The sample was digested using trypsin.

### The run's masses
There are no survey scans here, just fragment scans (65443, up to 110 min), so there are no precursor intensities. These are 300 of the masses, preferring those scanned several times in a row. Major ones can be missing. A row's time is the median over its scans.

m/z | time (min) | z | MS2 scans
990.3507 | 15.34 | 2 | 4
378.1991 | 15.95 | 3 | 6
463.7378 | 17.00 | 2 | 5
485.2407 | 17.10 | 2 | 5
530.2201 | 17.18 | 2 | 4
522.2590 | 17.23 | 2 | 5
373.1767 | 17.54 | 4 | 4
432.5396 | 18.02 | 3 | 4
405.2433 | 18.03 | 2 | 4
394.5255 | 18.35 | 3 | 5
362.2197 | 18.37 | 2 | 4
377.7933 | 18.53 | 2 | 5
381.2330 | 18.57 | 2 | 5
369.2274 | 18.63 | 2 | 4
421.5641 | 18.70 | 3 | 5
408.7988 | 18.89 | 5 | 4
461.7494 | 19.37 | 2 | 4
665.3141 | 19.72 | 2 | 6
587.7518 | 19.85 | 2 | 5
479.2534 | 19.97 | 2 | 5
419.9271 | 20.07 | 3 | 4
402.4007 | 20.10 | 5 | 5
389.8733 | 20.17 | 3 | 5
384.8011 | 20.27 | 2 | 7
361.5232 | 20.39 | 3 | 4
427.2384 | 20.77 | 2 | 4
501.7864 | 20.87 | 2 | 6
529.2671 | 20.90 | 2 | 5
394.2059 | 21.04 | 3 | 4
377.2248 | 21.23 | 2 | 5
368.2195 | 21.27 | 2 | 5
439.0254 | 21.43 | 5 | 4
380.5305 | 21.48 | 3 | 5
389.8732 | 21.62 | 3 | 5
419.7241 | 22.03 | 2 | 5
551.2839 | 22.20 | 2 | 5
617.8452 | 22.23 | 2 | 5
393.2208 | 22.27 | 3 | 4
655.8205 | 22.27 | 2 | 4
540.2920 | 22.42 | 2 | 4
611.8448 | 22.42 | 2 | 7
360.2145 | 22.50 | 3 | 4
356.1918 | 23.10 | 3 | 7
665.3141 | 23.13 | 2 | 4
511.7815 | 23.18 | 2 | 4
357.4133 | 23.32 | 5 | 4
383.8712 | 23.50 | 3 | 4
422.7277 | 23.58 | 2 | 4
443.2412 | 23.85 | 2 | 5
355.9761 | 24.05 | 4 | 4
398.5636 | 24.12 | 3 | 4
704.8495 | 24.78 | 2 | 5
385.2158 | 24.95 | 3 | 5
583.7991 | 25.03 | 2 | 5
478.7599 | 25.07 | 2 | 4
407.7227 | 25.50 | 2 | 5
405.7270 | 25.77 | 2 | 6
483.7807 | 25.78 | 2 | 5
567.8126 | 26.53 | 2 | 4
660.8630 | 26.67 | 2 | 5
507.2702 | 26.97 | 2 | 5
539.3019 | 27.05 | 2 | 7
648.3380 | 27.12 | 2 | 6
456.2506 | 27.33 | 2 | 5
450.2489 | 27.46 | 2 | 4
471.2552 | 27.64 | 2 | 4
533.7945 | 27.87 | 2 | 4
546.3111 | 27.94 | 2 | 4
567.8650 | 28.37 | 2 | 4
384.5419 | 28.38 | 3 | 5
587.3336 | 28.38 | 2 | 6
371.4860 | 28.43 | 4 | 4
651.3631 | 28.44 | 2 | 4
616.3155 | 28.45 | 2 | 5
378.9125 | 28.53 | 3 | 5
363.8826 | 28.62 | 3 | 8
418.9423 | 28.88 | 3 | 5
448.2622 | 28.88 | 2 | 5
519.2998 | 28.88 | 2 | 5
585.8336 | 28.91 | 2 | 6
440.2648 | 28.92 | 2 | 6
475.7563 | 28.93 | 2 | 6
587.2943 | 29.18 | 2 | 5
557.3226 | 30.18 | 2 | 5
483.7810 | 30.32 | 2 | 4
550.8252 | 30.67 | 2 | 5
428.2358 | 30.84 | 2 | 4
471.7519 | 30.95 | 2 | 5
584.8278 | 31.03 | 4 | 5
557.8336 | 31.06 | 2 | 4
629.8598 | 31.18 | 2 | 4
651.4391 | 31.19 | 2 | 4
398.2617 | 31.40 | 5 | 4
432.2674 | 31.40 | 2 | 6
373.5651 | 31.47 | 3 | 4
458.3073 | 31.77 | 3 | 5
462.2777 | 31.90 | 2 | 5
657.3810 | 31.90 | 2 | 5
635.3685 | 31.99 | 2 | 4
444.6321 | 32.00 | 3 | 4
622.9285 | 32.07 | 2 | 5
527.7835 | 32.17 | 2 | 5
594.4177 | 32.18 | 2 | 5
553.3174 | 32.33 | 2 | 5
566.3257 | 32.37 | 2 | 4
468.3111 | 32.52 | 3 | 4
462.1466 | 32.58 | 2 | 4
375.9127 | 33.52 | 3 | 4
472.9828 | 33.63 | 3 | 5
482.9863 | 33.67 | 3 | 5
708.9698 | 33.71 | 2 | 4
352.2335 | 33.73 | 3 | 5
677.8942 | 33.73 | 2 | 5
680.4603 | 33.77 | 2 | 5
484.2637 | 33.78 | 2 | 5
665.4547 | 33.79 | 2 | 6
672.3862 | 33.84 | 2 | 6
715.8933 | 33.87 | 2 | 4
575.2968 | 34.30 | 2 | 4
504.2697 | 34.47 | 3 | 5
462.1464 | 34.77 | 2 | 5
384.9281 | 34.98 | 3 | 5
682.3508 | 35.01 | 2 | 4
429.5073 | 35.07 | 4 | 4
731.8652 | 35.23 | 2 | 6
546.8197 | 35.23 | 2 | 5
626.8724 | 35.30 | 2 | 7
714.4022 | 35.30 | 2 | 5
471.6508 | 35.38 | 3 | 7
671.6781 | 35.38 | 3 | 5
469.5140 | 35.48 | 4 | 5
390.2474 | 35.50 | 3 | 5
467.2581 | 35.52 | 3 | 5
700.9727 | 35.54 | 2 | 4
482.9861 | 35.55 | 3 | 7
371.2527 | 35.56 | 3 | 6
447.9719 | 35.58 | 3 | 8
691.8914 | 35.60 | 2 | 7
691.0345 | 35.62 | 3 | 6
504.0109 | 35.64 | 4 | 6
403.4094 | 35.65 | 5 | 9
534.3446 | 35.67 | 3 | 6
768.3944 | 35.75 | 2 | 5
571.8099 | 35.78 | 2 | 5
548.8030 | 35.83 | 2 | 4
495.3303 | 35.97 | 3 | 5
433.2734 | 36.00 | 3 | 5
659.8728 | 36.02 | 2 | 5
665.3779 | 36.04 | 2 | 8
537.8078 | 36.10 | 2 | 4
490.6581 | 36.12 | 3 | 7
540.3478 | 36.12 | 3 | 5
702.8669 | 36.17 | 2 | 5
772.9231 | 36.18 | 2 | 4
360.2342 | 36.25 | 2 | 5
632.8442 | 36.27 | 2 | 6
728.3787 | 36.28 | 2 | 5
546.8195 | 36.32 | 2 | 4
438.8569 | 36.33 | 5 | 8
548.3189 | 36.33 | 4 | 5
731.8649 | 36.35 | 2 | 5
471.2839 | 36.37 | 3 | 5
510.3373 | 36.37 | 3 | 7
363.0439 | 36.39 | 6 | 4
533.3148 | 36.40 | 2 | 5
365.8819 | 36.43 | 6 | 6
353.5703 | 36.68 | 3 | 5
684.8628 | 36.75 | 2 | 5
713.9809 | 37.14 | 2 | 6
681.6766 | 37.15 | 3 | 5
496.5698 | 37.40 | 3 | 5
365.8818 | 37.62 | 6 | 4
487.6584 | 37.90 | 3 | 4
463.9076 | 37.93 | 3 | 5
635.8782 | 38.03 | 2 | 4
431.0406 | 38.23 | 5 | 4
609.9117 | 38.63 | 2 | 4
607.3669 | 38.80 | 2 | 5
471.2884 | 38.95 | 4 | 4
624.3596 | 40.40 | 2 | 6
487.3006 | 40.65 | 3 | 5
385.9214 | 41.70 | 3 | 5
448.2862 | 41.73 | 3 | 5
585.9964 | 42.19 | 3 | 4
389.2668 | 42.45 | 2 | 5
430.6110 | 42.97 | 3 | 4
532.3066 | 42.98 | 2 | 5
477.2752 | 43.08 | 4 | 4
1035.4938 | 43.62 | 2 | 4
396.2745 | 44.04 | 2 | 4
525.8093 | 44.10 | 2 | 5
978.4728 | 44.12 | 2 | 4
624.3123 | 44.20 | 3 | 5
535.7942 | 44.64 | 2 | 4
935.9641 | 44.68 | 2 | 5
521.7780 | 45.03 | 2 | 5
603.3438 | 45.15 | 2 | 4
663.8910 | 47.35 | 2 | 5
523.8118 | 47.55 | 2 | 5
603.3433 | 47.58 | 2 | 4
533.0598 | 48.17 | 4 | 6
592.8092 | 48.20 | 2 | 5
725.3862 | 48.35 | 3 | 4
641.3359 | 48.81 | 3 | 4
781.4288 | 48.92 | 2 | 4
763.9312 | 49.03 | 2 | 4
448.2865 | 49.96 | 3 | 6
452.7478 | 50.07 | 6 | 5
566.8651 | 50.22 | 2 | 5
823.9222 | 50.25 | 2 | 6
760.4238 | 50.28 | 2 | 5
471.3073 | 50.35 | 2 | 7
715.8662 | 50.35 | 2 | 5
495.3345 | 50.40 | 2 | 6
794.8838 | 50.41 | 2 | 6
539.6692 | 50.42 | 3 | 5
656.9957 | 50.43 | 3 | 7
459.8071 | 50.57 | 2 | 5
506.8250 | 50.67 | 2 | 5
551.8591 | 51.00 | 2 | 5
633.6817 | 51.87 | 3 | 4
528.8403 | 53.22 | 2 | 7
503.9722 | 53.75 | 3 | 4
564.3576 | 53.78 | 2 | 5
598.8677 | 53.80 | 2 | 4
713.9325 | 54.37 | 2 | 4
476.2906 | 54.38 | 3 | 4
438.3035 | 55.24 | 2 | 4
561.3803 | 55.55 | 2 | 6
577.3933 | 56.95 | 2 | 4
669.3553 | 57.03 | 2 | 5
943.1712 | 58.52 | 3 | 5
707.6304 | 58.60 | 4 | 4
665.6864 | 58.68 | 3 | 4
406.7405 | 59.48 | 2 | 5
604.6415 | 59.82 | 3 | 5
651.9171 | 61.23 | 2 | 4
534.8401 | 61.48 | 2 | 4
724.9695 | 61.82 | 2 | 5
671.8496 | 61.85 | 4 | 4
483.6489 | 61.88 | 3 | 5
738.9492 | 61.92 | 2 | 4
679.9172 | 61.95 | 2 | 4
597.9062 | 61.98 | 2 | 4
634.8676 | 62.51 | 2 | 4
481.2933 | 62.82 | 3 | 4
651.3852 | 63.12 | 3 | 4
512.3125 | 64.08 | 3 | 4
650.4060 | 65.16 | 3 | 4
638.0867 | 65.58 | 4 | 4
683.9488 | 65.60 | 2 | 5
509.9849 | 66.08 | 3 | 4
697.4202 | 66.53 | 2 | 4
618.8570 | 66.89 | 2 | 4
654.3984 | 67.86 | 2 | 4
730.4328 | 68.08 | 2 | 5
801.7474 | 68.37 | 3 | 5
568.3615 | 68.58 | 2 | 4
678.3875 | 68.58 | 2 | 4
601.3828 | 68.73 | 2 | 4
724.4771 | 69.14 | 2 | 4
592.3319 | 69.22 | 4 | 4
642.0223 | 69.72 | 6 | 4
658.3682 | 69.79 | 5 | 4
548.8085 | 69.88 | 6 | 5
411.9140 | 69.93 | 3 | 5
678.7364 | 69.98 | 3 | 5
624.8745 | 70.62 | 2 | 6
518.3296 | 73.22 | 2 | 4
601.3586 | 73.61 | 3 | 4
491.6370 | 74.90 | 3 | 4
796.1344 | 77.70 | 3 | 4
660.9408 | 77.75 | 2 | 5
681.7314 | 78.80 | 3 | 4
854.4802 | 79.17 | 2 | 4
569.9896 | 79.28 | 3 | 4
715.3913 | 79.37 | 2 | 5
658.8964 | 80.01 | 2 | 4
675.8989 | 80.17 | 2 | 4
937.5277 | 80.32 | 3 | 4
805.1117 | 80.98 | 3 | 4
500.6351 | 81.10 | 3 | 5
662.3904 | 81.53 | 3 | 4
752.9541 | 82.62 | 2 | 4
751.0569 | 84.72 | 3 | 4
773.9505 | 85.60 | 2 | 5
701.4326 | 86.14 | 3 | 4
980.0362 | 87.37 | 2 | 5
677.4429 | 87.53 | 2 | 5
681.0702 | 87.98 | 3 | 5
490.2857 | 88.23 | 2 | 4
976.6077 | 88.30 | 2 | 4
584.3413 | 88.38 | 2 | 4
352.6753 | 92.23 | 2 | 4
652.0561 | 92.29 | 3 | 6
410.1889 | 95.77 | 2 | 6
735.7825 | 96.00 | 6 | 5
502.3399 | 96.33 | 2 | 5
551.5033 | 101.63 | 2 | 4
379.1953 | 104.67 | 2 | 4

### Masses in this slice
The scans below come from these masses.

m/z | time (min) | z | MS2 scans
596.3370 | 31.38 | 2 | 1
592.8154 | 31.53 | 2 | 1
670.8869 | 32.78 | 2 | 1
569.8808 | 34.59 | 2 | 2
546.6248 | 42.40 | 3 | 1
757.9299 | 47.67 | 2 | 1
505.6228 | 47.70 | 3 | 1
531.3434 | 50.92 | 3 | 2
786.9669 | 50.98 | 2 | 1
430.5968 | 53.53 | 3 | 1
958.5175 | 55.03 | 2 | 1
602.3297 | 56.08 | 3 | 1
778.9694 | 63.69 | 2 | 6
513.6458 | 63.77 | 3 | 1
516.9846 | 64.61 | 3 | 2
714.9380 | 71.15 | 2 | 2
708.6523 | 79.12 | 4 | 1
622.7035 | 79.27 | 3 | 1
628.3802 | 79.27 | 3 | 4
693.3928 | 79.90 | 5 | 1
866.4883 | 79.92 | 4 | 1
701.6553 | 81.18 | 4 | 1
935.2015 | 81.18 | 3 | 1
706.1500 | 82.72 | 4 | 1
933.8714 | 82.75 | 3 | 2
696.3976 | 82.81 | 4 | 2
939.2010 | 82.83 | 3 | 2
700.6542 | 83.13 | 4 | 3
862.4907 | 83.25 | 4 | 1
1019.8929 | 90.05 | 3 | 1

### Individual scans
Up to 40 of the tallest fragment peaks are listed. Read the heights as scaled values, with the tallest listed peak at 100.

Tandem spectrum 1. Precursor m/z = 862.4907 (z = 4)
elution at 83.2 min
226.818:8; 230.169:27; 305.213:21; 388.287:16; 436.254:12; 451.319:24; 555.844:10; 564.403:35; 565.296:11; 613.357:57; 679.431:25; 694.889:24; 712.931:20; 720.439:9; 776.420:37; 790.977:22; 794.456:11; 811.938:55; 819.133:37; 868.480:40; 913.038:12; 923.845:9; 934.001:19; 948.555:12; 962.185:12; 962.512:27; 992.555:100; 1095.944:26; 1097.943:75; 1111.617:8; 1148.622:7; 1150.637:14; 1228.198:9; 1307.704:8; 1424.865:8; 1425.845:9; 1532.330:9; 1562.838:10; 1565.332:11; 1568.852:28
First choice: (+304.21)-MELK(+304.21)DYYAIMGVK(+304.21)PTDDLK(+304.21), probability 99%
Fragment assignments:
y6	992.555
b5^2+	613.357
b8^2+	811.938
b9^2+	868.480
b7^2+	776.420
b13^3+	819.133
y2	564.403
b11^2+	962.512
y3	679.431
b6^2+	694.889
y1	451.319
y9^2+	790.977
tag ion	305.213
y7^2+	712.931
b10^2+	934.001
b1	436.254
y11^2+	913.038
y12^2+	948.555
b2	565.296
y4	794.456
b4^2+	555.844
internal-MGVK(+304.21)	720.439
b13^2+	1228.198
y14^2+	1111.617
y7	1424.865

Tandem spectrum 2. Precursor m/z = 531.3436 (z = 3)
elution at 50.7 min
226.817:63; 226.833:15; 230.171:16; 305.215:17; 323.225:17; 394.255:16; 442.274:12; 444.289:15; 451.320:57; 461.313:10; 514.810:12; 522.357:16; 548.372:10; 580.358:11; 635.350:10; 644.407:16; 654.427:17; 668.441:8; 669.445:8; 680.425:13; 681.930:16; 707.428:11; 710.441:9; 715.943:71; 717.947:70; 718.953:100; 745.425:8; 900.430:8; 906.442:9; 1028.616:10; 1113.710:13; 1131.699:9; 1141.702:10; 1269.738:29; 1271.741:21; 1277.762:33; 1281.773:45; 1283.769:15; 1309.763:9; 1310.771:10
First choice: (+304.21)-RPLVNGSLK(+304.21), probability 25%
Fragment assignments:
y1	451.320
tag ion	305.215
b3-17	654.427
y8-18	1113.710
b7^2+	514.810
b8	1141.702
b1	461.313
b7	1028.616
y8	1131.699

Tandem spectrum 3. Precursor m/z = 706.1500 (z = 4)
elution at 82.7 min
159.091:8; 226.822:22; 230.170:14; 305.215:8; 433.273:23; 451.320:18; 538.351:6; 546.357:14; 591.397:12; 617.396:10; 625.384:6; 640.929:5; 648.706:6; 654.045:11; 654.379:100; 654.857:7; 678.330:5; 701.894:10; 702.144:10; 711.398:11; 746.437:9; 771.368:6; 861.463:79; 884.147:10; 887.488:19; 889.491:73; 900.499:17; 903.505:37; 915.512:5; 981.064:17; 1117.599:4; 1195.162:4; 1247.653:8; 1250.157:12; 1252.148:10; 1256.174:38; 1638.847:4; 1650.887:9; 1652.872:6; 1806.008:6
First choice: no reliable match

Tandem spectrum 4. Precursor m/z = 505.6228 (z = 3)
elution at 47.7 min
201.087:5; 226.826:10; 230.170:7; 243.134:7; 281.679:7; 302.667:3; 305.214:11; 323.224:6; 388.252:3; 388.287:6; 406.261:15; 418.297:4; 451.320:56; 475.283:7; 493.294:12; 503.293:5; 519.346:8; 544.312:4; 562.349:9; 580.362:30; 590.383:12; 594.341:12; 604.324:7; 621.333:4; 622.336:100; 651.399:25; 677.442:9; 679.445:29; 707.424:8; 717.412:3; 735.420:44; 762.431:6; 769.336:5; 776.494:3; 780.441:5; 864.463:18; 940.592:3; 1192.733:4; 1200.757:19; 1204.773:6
First choice: (+304.21)-TSELEAEK(+304.21), probability 99%
Fragment assignments:
b3	622.336
y1	451.320
b4	735.420
y2	580.362
y3	651.399
b5	864.463
b1	406.261
a3	594.341
b2	493.294
tag ion	305.214
y2-18	562.349
a4	707.424
b2-18	475.283
y2-18^2+	281.679
b3-18	604.324
internal-EL	243.134
y4-18	762.431
internal-EA	201.087
y4	780.441
b4-18	717.412

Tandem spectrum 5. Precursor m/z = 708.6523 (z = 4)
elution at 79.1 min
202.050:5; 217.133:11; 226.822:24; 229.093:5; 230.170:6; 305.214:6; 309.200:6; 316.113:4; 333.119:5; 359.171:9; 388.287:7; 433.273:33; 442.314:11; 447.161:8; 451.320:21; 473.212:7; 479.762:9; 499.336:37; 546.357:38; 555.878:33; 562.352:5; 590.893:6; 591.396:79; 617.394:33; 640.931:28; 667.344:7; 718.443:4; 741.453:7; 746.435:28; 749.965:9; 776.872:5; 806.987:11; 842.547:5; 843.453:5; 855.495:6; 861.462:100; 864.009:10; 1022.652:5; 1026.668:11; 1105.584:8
First choice: (+304.21)-QLAEDPFNNW(+31.99)VALNK(+304.21)K(+304.21), probability 90%
Fragment assignments:
b5	861.462
y5^2+	591.396
b2	546.357
y3^2+	499.336
b1	433.273
b3	617.394
y4^2+	555.878
b4	746.435
y6^2+	640.931
y1	451.320
y2^2+	442.314
y8^2+	806.987
y9^2+	864.009
y7^2+	749.965
internal-PFN	359.171
b7	1105.584
internal-NNW(+31.99)	447.161
y7-17^2+	741.453
internal-PFNN	473.212
tag ion	305.214
y9-17^2+	855.495
internal-NW(+31.99)	333.119
internal-NN	229.093
b5-18	843.453
a4	718.443
internal-AED	316.113

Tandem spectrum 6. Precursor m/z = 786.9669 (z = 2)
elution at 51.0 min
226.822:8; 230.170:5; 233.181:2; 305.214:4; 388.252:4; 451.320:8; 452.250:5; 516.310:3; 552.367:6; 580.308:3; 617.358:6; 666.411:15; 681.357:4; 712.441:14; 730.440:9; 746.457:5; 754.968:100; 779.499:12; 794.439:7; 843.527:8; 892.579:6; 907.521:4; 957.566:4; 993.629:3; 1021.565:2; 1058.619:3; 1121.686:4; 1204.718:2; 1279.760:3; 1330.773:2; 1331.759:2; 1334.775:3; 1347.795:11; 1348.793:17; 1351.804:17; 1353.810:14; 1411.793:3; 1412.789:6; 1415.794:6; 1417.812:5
First choice: (+304.21)-M(+15.99)QTIINTK(+304.21), probability 99%
Fragment assignments:
precursor-64^2+	754.968
y3	666.411
y4	779.499
b4-64	730.440
y1	451.320
b5-64	843.527
b4	794.439
y5	892.579
y2	552.367
b3-64	617.358
b1	452.250
tag ion	305.214
b6-64	957.566
b3	681.357
b5	907.521
y7	1121.686
y6	993.629
b2-64	516.310
b2	580.308
b7-64	1058.619
b6	1021.565

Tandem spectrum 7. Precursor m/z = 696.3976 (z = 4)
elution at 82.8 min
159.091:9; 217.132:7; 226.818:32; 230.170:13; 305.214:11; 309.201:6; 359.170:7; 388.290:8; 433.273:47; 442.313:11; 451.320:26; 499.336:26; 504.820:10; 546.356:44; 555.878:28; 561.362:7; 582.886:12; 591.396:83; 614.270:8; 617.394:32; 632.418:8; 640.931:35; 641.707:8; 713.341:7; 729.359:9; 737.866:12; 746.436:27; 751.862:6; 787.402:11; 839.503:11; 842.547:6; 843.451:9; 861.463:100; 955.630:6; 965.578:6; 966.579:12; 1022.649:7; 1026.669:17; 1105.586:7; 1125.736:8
First choice: (+304.21)-QLAEDPFNN(-17.03)WVALNK(+304.21)K(+304.21), probability 35%; or (+304.21)-QLAEDPFN(-17.03)NWVALNK(+304.21)K(+304.21), probability 35%
Same sequence; the site is what is uncertain.
Fragment assignments for the leading candidate:
b5	861.463
y5^2+	591.396
b1	433.273
b2	546.356
y6^2+	640.931
b3	617.394
y4^2+	555.878
b4	746.436
y3^2+	499.336
y1	451.320
y5-17^2+	582.886
y2^2+	442.313
y9^2+	839.503
tag ion	305.214
immonium W	159.091
b5-18	843.451
y6-17^2+	632.418
b7	1105.586
internal-PFN	359.170

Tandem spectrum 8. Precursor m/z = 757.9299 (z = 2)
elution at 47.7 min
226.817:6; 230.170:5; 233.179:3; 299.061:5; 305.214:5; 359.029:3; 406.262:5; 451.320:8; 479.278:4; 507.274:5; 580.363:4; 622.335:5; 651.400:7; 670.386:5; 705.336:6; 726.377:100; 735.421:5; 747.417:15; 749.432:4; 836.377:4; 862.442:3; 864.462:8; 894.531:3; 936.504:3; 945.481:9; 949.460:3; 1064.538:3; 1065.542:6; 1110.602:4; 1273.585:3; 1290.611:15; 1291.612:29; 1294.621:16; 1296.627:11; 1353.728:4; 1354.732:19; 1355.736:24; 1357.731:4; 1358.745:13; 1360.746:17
The same neutral mass as scan 4, at another charge and at about the same time. Recurring here: that scan's b1, b3, b4, b5, y1, y2 and y3.
First choice: (+304.21)-TSELEAEK(+304.21), probability 90%
Fragment assignments:
y1	451.320
b5	864.462
y3	651.400
b1	406.262
tag ion	305.214
b3	622.335
b4	735.421
y2	580.363
b7	1064.538

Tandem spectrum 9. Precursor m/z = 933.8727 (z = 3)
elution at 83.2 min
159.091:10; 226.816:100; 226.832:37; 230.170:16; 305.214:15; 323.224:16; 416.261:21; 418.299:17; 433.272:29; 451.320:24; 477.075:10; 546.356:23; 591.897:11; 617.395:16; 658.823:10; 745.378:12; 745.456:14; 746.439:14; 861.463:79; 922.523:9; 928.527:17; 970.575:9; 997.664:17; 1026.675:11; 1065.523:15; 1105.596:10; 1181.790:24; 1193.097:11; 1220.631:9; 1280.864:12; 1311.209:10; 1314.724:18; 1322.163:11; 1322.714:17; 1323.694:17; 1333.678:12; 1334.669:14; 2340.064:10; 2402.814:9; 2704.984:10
Relative to scan 5, this peptide measures about 31.98 Da lighter. The peaks in common include scan 5's b1, b2, b3, b4, b5, b7 and y1.
First choice: (+304.21)-QLAEDPFNNWVALNK(+304.21)K(+304.21), probability 99%
Fragment assignments:
b5	861.463
b1	433.272
y5	1181.790
y1	451.320
b2	546.356
y3	997.664
b3	617.395
tag ion	305.214
b4	746.439
b9	1333.678
y6	1280.864
b7	1105.596
immonium W	159.091

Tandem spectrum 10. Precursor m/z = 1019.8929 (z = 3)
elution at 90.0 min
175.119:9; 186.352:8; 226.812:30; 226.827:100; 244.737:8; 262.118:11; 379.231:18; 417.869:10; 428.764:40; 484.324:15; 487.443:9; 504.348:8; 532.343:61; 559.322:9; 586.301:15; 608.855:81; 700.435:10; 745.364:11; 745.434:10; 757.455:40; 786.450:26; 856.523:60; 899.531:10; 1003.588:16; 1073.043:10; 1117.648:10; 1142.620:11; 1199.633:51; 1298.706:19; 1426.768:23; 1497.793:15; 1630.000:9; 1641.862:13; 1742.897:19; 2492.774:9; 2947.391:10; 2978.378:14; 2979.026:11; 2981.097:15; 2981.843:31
First choice: (+304.21)-AGVPAGVFNVVTGSAGAVGNELTSNPLVR, probability 99%
Fragment assignments:
b3	532.343
b7	856.523
y11	1199.633
b6	757.455
y7	786.450
y14	1426.768
y12	1298.706
y18	1742.897
b8	1003.588
y15	1497.793
internal-PAGVFN	586.301
y4	484.324
y17	1641.862
internal-FN	262.118
y10	1142.620
y8	899.531
b9	1117.648
b5	700.435
y1	175.119
a3	504.348

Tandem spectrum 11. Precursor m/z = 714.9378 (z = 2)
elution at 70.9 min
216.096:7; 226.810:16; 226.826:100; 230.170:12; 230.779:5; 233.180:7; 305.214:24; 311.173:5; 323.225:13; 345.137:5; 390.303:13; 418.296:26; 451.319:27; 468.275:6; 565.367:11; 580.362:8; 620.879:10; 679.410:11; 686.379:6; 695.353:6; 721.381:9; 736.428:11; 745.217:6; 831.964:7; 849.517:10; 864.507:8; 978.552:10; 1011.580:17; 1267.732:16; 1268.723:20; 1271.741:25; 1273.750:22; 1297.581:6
First choice: (+304.21)-IFNGIQ(+0.98)K(+304.21), probability 99%
Fragment assignments:
y1	451.319
b1	418.296
tag ion	305.214
y6	1011.580
a1	390.303
b3	679.410
b2	565.367
b4	736.428
b5	849.517
b6	978.552
y5	864.507
y2	580.362

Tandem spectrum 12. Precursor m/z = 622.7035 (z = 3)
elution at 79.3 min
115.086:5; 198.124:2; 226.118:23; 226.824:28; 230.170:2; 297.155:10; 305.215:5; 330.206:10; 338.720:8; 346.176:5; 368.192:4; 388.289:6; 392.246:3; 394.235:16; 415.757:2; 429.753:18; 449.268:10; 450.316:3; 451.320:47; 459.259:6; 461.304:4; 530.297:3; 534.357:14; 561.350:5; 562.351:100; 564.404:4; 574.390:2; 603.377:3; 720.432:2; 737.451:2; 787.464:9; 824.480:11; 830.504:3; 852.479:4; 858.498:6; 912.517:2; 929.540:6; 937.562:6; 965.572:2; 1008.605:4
First choice: (+304.21)-SGLPQAALN(-17.03)YIK(+304.21), probability 75%
Fragment assignments:
b3	562.351
y1	451.320
internal-PQ	226.118
a3	534.357
y4	824.480
b2	449.268
internal-PQA	297.155
b5	787.464
b6	858.498
y5	937.562
b7	929.540
tag ion	305.215
y6	1008.605
internal-PQAA	368.192
y2	564.404
b1	392.246
a6	830.504
internal-PQ-28	198.124
b7-17	912.517

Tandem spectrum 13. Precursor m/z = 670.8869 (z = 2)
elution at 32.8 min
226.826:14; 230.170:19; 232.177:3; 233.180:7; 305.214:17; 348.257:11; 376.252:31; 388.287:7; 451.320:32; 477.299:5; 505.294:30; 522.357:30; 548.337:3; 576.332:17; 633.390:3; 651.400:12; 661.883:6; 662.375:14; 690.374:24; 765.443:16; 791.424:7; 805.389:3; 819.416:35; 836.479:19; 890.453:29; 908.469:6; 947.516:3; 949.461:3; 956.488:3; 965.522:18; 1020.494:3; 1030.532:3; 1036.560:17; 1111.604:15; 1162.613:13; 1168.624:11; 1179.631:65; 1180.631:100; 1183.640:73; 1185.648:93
First choice: (+304.21)-AEANEAK(+304.21), probability 99%
Fragment assignments:
b5	819.416
y1	451.320
b1	376.252
y2	522.357
b2	505.294
b6	890.453
b4	690.374
y5	836.479
y6	965.522
b3	576.332
tag ion	305.214
y4	765.443
precursor-17^2+	662.375
y3	651.400
a1	348.257
a5	791.424
precursor-18^2+	661.883
a2	477.299
y6-18	947.516
y3-18	633.390
a3	548.337

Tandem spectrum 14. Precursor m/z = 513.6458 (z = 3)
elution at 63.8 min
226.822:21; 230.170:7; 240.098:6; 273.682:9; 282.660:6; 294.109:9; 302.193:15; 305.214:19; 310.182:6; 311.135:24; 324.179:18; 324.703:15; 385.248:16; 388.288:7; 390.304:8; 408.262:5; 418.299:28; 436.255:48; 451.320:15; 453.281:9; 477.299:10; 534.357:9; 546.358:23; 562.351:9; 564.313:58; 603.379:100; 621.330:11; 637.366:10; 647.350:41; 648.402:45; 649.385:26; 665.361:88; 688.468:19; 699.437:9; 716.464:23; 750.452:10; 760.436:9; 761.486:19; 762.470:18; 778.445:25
First choice: (+304.21)-MQTIINT(-18.01)K(+304.21), probability 90%
Fragment assignments:
b3	665.361
b2	564.313
b1	436.255
y3	648.402
b3-18	647.350
b4	778.445
tag ion	305.214
y4	761.486
y3^2+	324.703
y1	451.320
a3	637.366
a4	750.452
y2	534.357
b4-18	760.436
a1	408.262

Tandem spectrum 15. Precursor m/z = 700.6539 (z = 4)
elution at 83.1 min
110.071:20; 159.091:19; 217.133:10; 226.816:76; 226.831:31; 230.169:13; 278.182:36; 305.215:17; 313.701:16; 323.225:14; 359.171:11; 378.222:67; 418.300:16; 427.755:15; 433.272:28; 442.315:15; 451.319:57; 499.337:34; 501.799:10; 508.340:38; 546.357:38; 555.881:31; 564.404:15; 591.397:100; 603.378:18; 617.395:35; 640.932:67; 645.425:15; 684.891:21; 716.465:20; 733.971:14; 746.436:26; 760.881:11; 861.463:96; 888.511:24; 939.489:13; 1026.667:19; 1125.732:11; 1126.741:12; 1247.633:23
The same neutral mass as scan 9, in a different charge state and at about the same time. The peaks in common include scan 9's b1, b2, b3, b4, b5 and y1.
First choice: (+304.21)-QLAEDPFNNWVALNK(+304.21)K(+304.21), probability 99%
Fragment assignments:
y5^2+	591.397
b5	861.463
y6^2+	640.932
y1	451.319
b2	546.357
b3	617.395
y3^2+	499.337
y4^2+	555.881
b1	433.272
b4	746.436
immonium W	159.091
tag ion	305.215
y2^2+	442.315
y7^2+	733.971
internal-PFN	359.171

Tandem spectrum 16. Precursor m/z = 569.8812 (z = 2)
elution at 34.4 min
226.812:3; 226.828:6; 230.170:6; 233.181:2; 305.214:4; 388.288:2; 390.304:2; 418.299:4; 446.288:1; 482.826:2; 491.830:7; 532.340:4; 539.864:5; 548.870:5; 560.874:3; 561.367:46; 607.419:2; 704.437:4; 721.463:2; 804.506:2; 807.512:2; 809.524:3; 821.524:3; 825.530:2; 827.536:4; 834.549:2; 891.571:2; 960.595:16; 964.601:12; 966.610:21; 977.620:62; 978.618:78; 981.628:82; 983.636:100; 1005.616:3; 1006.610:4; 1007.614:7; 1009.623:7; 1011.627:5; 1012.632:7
First choice: unassigned

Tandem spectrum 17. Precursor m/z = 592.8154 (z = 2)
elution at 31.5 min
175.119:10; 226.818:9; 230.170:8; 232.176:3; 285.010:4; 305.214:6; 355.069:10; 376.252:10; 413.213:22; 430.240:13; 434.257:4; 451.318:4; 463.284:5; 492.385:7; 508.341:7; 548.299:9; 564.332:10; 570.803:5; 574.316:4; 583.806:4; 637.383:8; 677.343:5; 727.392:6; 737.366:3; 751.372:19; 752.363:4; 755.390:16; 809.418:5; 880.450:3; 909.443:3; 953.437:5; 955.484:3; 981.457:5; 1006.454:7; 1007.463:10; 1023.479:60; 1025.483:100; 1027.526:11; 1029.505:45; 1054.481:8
First choice: (+304.21)-EGTYPGTR, probability 90%
Fragment assignments:
y4-17	413.213
y7	751.372
b4	755.390
y4	430.240
a3	564.332
y1	175.119
a4	727.392
tag ion	305.214
a2	463.284
b1	434.257
precursor-18^2+	583.806
b3-18	574.316

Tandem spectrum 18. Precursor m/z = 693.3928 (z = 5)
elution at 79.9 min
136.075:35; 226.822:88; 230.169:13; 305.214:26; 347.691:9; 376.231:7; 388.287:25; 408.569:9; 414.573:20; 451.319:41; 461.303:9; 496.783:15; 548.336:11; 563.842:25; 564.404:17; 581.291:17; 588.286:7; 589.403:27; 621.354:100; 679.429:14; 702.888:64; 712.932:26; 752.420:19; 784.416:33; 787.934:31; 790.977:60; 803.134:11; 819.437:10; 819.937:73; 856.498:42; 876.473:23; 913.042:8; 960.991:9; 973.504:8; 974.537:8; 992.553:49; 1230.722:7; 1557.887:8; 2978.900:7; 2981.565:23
Relative to scan 1, the neutral mass is about 15.99 Da heavier. Recurring here: that scan's y1, y2, y3, y6, y7^2+, y9^2+ and y11^2+. Shifted by that mass, divided by the ion's charge: that scan's b2 to 581.291, b4^2+ to 563.842, b5^2+ to 621.354, b6^2+ to 702.888, b7^2+ to 784.416.
First choice: (+304.21)-M(+15.99)ELK(+304.21)DYYAIMGVK(+304.21)PTDDLK(+304.21), probability 99%
Fragment assignments:
b5^2+	621.354
b8^2+	819.937
b6^2+	702.888
y9^2+	790.977
y6	992.553
y10^2+	856.498
y1	451.319
immonium Y	136.075
b7^2+	784.416
y7^2+	712.932
tag ion	305.214
b4^2+	563.842
b9^2+	876.473
b2	581.291
y2	564.404
y6^2+	496.783
y3	679.429
internal-K(+304.21)D	548.336
y6-18	974.537
y11^2+	913.042

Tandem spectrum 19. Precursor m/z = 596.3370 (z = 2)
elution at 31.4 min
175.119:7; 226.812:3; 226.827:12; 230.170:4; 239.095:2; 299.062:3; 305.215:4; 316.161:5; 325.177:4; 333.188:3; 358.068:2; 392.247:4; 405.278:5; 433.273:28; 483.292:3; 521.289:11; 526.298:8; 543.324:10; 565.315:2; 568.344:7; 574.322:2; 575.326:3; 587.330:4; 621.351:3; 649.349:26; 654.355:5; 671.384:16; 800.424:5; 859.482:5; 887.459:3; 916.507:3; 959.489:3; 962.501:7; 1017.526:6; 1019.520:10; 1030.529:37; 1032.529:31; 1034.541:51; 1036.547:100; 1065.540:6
First choice: (+304.21)-SEQPIGTR, probability 99%
Fragment assignments:
b3	649.349
y6	671.384
b2	521.289
y5	543.324
y5-17	526.298
y1	175.119
b5	859.482
y3-17	316.161
y7	800.424
y6-17	654.355
tag ion	305.215
precursor-18^2+	587.330
b1	392.247
y3	333.188
b6	916.507
a3	621.351

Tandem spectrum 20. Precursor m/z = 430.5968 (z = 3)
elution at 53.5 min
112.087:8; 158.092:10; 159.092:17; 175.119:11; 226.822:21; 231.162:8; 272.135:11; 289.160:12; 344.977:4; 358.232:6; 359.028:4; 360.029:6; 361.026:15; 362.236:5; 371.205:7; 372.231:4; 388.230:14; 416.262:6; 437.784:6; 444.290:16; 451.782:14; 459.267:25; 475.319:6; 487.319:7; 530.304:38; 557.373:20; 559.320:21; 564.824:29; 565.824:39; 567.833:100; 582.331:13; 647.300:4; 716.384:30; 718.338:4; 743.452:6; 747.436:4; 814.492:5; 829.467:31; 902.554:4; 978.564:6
First choice: (+304.21)-RIWAAVGGR, probability 50%; or (+304.21)-RLWAAVGGR, probability 50%
Leucine and isoleucine cannot be told apart here.
Fragment assignments for the leading candidate:
y6	530.304
y8	829.467
y7	716.384
y5	459.267
b2-17	557.373
immonium W	159.092
y4	388.230
b5^2+	451.782
y3	289.160
y1	175.119
y3-17	272.135
y1-17	158.092
b1^2+	231.162
immonium R-17	112.087
y4-17	371.205
b3-17	743.452
b4^2+	416.262
b4-17	814.492
b5	902.554
b3-17^2+	372.231

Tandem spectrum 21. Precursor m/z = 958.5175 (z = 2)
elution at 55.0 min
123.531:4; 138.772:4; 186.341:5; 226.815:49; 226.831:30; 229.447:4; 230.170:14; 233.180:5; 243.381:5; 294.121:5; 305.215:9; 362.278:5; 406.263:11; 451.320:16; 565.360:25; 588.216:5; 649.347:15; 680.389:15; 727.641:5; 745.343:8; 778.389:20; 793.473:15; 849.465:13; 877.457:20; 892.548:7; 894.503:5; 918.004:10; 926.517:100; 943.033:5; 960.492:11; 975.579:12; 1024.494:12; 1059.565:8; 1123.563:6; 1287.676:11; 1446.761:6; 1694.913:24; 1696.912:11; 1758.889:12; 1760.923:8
First choice: (+304.21)-TNEEVM(+15.99)VIDNK(+304.21), probability 99%
Fragment assignments:
precursor-64^2+	926.517
y2	565.360
b4	778.389
b5	877.457
y1	451.320
y4	793.473
b3	649.347
y3	680.389
a5	849.465
y6-64	975.579
b6	1024.494
b9-64	1287.676
b6-64	960.492
b1	406.263
tag ion	305.215
b7-64	1059.565
y5	892.548
b7	1123.563

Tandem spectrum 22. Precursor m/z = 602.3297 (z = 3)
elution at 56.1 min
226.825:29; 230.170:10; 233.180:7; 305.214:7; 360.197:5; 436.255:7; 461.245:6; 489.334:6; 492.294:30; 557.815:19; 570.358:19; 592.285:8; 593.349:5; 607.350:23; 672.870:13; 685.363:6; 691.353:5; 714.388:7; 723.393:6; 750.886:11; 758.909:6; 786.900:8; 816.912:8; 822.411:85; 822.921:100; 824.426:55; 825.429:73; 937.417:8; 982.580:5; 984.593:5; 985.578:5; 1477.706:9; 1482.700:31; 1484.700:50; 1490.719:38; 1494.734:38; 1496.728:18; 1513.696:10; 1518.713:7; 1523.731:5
First choice: (+304.21)-MK(+304.21)DMVMTANR, probability 99%
Fragment assignments:
b3^2+	492.294
b5^2+	607.350
b4^2+	557.815
b6^2+	672.870
y8	937.417
y5	592.285
tag ion	305.214
b7-18^2+	714.388
b1	436.255
y4	461.245
y9^2+	685.363
b8^2+	758.909
b7^2+	723.393
y3	360.197
y6	691.353

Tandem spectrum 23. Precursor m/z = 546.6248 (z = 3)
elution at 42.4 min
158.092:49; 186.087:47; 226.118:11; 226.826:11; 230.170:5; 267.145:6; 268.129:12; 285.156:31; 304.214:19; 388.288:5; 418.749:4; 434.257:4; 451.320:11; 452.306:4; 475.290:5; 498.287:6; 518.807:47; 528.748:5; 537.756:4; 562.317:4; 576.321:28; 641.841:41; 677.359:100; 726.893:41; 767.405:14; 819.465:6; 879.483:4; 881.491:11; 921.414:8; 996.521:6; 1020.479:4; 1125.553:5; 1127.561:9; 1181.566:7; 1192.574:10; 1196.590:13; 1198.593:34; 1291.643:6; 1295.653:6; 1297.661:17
First choice: NAVAMDSLNDRK(+304.21), probability 99%
Fragment assignments:
y9^2+	677.359
a2	158.092
y6^2+	518.807
b2	186.087
y8^2+	641.841
y10^2+	726.893
b3	285.156
y7^2+	576.321
y2^2+	304.214
b3-17	268.129
y1	451.320
y4-17	819.465
b3-18	267.145
y5^2+	475.290
y4^2+	418.749

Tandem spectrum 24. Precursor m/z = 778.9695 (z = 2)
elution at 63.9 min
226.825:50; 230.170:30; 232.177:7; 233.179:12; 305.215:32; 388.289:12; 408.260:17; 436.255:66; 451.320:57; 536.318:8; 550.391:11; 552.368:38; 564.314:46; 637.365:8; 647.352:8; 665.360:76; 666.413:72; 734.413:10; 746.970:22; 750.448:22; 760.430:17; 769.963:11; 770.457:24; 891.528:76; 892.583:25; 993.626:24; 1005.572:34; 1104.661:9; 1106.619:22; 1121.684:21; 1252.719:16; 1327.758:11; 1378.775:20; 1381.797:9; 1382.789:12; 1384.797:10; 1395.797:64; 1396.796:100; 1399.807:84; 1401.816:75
Relative to scan 6, the neutral mass is about 15.99 Da lighter. Recurring here: that scan's y1, y2, y3, y5, y6 and y7. Shifted by that mass: that scan's b1 to 436.255, b2 to 564.314, b3 to 665.360, b5 to 891.528, b6 to 1005.572.
First choice: (+304.21)-MQTIINTK(+304.21), probability 99%
Fragment assignments:
b5	891.528
b3	665.360
y3	666.413
b1	436.255
y1	451.320
b2	564.314
y2	552.368
b6	1005.572
tag ion	305.215
y5	892.583
precursor-17^2+	770.457
y6	993.626
b7	1106.619
y7	1121.684
b4-18	760.430
a1	408.260
precursor-18^2+	769.963
y7-17	1104.661
a3	637.365
b3-18	647.352
a2	536.318

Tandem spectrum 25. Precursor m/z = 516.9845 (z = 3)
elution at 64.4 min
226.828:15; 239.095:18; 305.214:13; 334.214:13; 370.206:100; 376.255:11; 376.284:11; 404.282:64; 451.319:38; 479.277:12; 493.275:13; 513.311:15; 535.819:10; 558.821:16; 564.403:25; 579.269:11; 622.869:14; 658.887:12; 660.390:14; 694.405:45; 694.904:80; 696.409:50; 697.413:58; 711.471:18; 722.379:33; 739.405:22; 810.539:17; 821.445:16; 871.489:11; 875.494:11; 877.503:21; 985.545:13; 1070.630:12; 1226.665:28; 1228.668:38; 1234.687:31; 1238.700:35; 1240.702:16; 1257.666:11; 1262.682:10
First choice: (+304.21)-RYDVFLK(+304.21), probability 99%
Fragment assignments:
b3^2+	370.206
y1	451.319
b3-17	722.379
y2	564.403
b3	739.405
y3	711.471
y4	810.539
b4-17	821.445
b5	985.545
b5^2+	493.275
tag ion	305.214

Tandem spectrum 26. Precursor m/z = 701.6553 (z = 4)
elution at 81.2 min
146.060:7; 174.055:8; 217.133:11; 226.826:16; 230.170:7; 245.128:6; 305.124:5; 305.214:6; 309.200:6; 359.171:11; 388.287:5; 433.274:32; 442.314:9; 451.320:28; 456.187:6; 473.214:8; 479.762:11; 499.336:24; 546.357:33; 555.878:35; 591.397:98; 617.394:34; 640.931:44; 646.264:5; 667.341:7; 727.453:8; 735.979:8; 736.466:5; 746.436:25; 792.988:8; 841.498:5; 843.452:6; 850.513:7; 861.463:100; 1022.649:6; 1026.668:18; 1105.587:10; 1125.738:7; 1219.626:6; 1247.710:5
Against scan 9, this peptide measures about 4.00 Da heavier. Recurring here: scan 9's b1, b2, b3, b4, b5, b7 and y1.
First choice: (+304.21)-QLAEDPFNNW(+3.99)VALNK(+304.21)K(+304.21), probability 90%
Fragment assignments:
b5	861.463
y5^2+	591.397
y6^2+	640.931
y4^2+	555.878
b3	617.394
b2	546.357
b1	433.274
y1	451.320
b4	746.436
y3^2+	499.336
internal-PF-28	217.133
internal-PFN	359.171
b7	1105.587
y2^2+	442.314
internal-PFNN	473.214
y8^2+	792.988
y7-17^2+	727.453
tag ion	305.214
b5-18	843.452
b8	1219.626
internal-PF	245.128
internal-NW(+3.99)	305.124
y9-17^2+	841.498

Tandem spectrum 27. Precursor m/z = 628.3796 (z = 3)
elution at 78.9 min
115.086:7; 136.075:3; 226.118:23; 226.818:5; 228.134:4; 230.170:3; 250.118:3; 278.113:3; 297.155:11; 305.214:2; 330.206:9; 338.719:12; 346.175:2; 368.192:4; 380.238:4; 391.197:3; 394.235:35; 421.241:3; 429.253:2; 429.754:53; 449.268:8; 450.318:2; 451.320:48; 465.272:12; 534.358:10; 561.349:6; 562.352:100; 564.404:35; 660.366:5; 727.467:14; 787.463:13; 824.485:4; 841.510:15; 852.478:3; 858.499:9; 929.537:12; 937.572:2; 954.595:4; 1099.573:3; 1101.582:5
First choice: (+304.21)-SGLPQAALNYIK(+304.21), probability 99%
Fragment assignments:
b3	562.352
y1	451.320
y2	564.404
internal-PQ	226.118
y4	841.510
y3	727.467
b5	787.463
b7	929.537
internal-PQA	297.155
a3	534.358
b6	858.499
b2	449.268
y4-17	824.485
internal-PQAA	368.192
y5	954.595
internal-LN	228.134
internal-NY-28	250.118
immonium Y	136.075
internal-LNY	391.197
internal-NY	278.113
tag ion	305.214
y5-17	937.572

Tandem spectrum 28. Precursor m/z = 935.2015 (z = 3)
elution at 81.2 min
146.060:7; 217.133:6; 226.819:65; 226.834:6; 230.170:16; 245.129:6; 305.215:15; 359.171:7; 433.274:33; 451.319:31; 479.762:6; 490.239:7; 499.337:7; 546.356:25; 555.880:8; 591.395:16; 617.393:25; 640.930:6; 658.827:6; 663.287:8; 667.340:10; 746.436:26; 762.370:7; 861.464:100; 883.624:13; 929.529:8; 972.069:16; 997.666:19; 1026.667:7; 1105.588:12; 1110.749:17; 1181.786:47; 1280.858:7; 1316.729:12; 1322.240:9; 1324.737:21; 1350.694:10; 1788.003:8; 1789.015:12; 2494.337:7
Same neutral mass as scan 26, at another charge and at about the same time. Shared peaks include that scan's b4, b5, b7, y1, y3^2+, y4^2+, y5^2+ and y6^2+.
First choice: (+304.21)-QLAEDPFNNW(+3.99)VALNK(+304.21)K(+304.21), probability 90%
Fragment assignments:
b5	861.464
y5	1181.786
b1	433.274
y1	451.319
b4	746.436
b2	546.356
b3	617.393
y3	997.666
y4	1110.749
y11^2+	972.069
y5^2+	591.395
tag ion	305.215
y2	883.624
b7	1105.588
y4^2+	555.880
internal-PFNNW(+3.99)	663.287
precursor-17^3+	929.529
internal-PFN	359.171
y3^2+	499.337
y6	1280.858
internal-PF	245.129
y6^2+	640.930
internal-PF-28	217.133

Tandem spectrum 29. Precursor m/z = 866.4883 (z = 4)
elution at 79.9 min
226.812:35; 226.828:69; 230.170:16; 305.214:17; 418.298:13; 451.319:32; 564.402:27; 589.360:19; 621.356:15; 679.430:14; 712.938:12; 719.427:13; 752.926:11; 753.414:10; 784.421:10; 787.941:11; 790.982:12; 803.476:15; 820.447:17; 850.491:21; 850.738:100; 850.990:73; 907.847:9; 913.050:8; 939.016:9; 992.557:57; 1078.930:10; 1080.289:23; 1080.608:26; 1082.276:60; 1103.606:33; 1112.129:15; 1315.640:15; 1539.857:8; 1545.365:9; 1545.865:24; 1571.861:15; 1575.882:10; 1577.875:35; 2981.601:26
The same neutral mass as scan 18, at another charge and at about the same time. Shared peaks include that scan's b7^2+, y1, y2, y3, y6, y7^2+, y9^2+ and y11^2+.
First choice: (+304.21)-M(+15.99)ELK(+304.21)DYYAIMGVK(+304.21)PTDDLK(+304.21), probability 99%
Fragment assignments:
y6	992.557
y1	451.319
y2	564.402
precursor-64^4+	850.491
tag ion	305.214
b5^2+	621.356
y3	679.430
y7^2+	712.938
y9^2+	790.982
b7^2+	784.421
y11^2+	913.050

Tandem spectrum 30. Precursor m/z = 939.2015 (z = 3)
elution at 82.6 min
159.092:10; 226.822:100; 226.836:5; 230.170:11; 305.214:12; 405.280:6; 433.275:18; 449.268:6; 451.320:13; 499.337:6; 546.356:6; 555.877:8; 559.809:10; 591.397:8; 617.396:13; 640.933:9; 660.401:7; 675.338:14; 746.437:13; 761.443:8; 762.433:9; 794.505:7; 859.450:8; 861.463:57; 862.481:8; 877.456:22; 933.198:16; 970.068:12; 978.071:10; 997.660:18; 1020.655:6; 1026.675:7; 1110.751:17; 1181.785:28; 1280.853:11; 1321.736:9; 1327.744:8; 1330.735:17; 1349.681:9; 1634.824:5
Against scan 9, this peptide measures about 15.99 Da heavier. Shared peaks include scan 9's b2, b3, b4, b5, y1, y3, y5 and y6. Shifted by that mass: scan 9's b9 to 1349.681.
First choice: (+304.21)-QLAEDP(+15.99)FNNWVALNK(+304.21)K(+304.21), probability 60%; or (+304.21)-QLAEDPFNNW(+15.99)VALNK(+304.21)K(+304.21), probability 5%
Same sequence; the site is what is uncertain.
Fragment assignments for the leading candidate:
b5	861.463
y5	1181.785
b1	433.275
y3	997.660
y4	1110.751
precursor-18^3+	933.198
y1	451.320
b3	617.396
b4	746.437
tag ion	305.214
y6	1280.853
immonium W	159.092
y11^2+	978.071
b9	1349.681
y6^2+	640.933
y4^2+	555.877
y5^2+	591.397
y3^2+	499.337
a1	405.280
b2	546.356
b11	1634.824

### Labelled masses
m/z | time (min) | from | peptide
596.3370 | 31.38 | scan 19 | (+304.21)-SEQPIGTR
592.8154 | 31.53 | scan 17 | (+304.21)-EGTYPGTR
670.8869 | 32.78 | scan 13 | (+304.21)-AEANEAK(+304.21)
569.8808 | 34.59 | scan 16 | no label
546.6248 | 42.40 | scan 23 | NAVAMDSLNDRK(+304.21)
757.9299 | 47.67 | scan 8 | (+304.21)-TSELEAEK(+304.21)
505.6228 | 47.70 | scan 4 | (+304.21)-TSELEAEK(+304.21)
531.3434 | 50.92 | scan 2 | (+304.21)-RPLVNGSLK(+304.21) (only a guess)
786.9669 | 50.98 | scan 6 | (+304.21)-M(+15.99)QTIINTK(+304.21)
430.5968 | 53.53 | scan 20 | (+304.21)-RIWAAVGGR (I or L uncertain)
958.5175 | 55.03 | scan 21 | (+304.21)-TNEEVM(+15.99)VIDNK(+304.21)
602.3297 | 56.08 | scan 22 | (+304.21)-MK(+304.21)DMVMTANR
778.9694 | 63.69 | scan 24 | (+304.21)-MQTIINTK(+304.21)
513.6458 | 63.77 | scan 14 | (+304.21)-MQTIINT(-18.01)K(+304.21)
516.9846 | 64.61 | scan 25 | (+304.21)-RYDVFLK(+304.21)
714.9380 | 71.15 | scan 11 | (+304.21)-IFNGIQ(+0.98)K(+304.21)
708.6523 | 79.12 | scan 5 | (+304.21)-QLAEDPFNNW(+31.99)VALNK(+304.21)K(+304.21)
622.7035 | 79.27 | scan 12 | (+304.21)-SGLPQAALN(-17.03)YIK(+304.21) (uncertain)
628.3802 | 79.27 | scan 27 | (+304.21)-SGLPQAALNYIK(+304.21)
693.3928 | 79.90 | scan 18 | (+304.21)-M(+15.99)ELK(+304.21)DYYAIMGVK(+304.21)PTDDLK(+304.21)
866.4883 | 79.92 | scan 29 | (+304.21)-M(+15.99)ELK(+304.21)DYYAIMGVK(+304.21)PTDDLK(+304.21)
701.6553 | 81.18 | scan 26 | (+304.21)-QLAEDPFNNW(+3.99)VALNK(+304.21)K(+304.21)
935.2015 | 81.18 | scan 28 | (+304.21)-QLAEDPFNNW(+3.99)VALNK(+304.21)K(+304.21)
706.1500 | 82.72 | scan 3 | no label
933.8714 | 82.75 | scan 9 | (+304.21)-QLAEDPFNNWVALNK(+304.21)K(+304.21)
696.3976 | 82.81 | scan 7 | (+304.21)-QLAEDPFNN(-17.03)WVALNK(+304.21)K(+304.21) (only a guess)
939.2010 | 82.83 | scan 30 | (+304.21)-QLAEDP(+15.99)FNNWVALNK(+304.21)K(+304.21) (uncertain)
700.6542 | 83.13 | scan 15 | (+304.21)-QLAEDPFNNWVALNK(+304.21)K(+304.21)
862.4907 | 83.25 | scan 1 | (+304.21)-MELK(+304.21)DYYAIMGVK(+304.21)PTDDLK(+304.21)
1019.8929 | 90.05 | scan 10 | (+304.21)-AGVPAGVFNVVTGSAGAVGNELTSNPLVR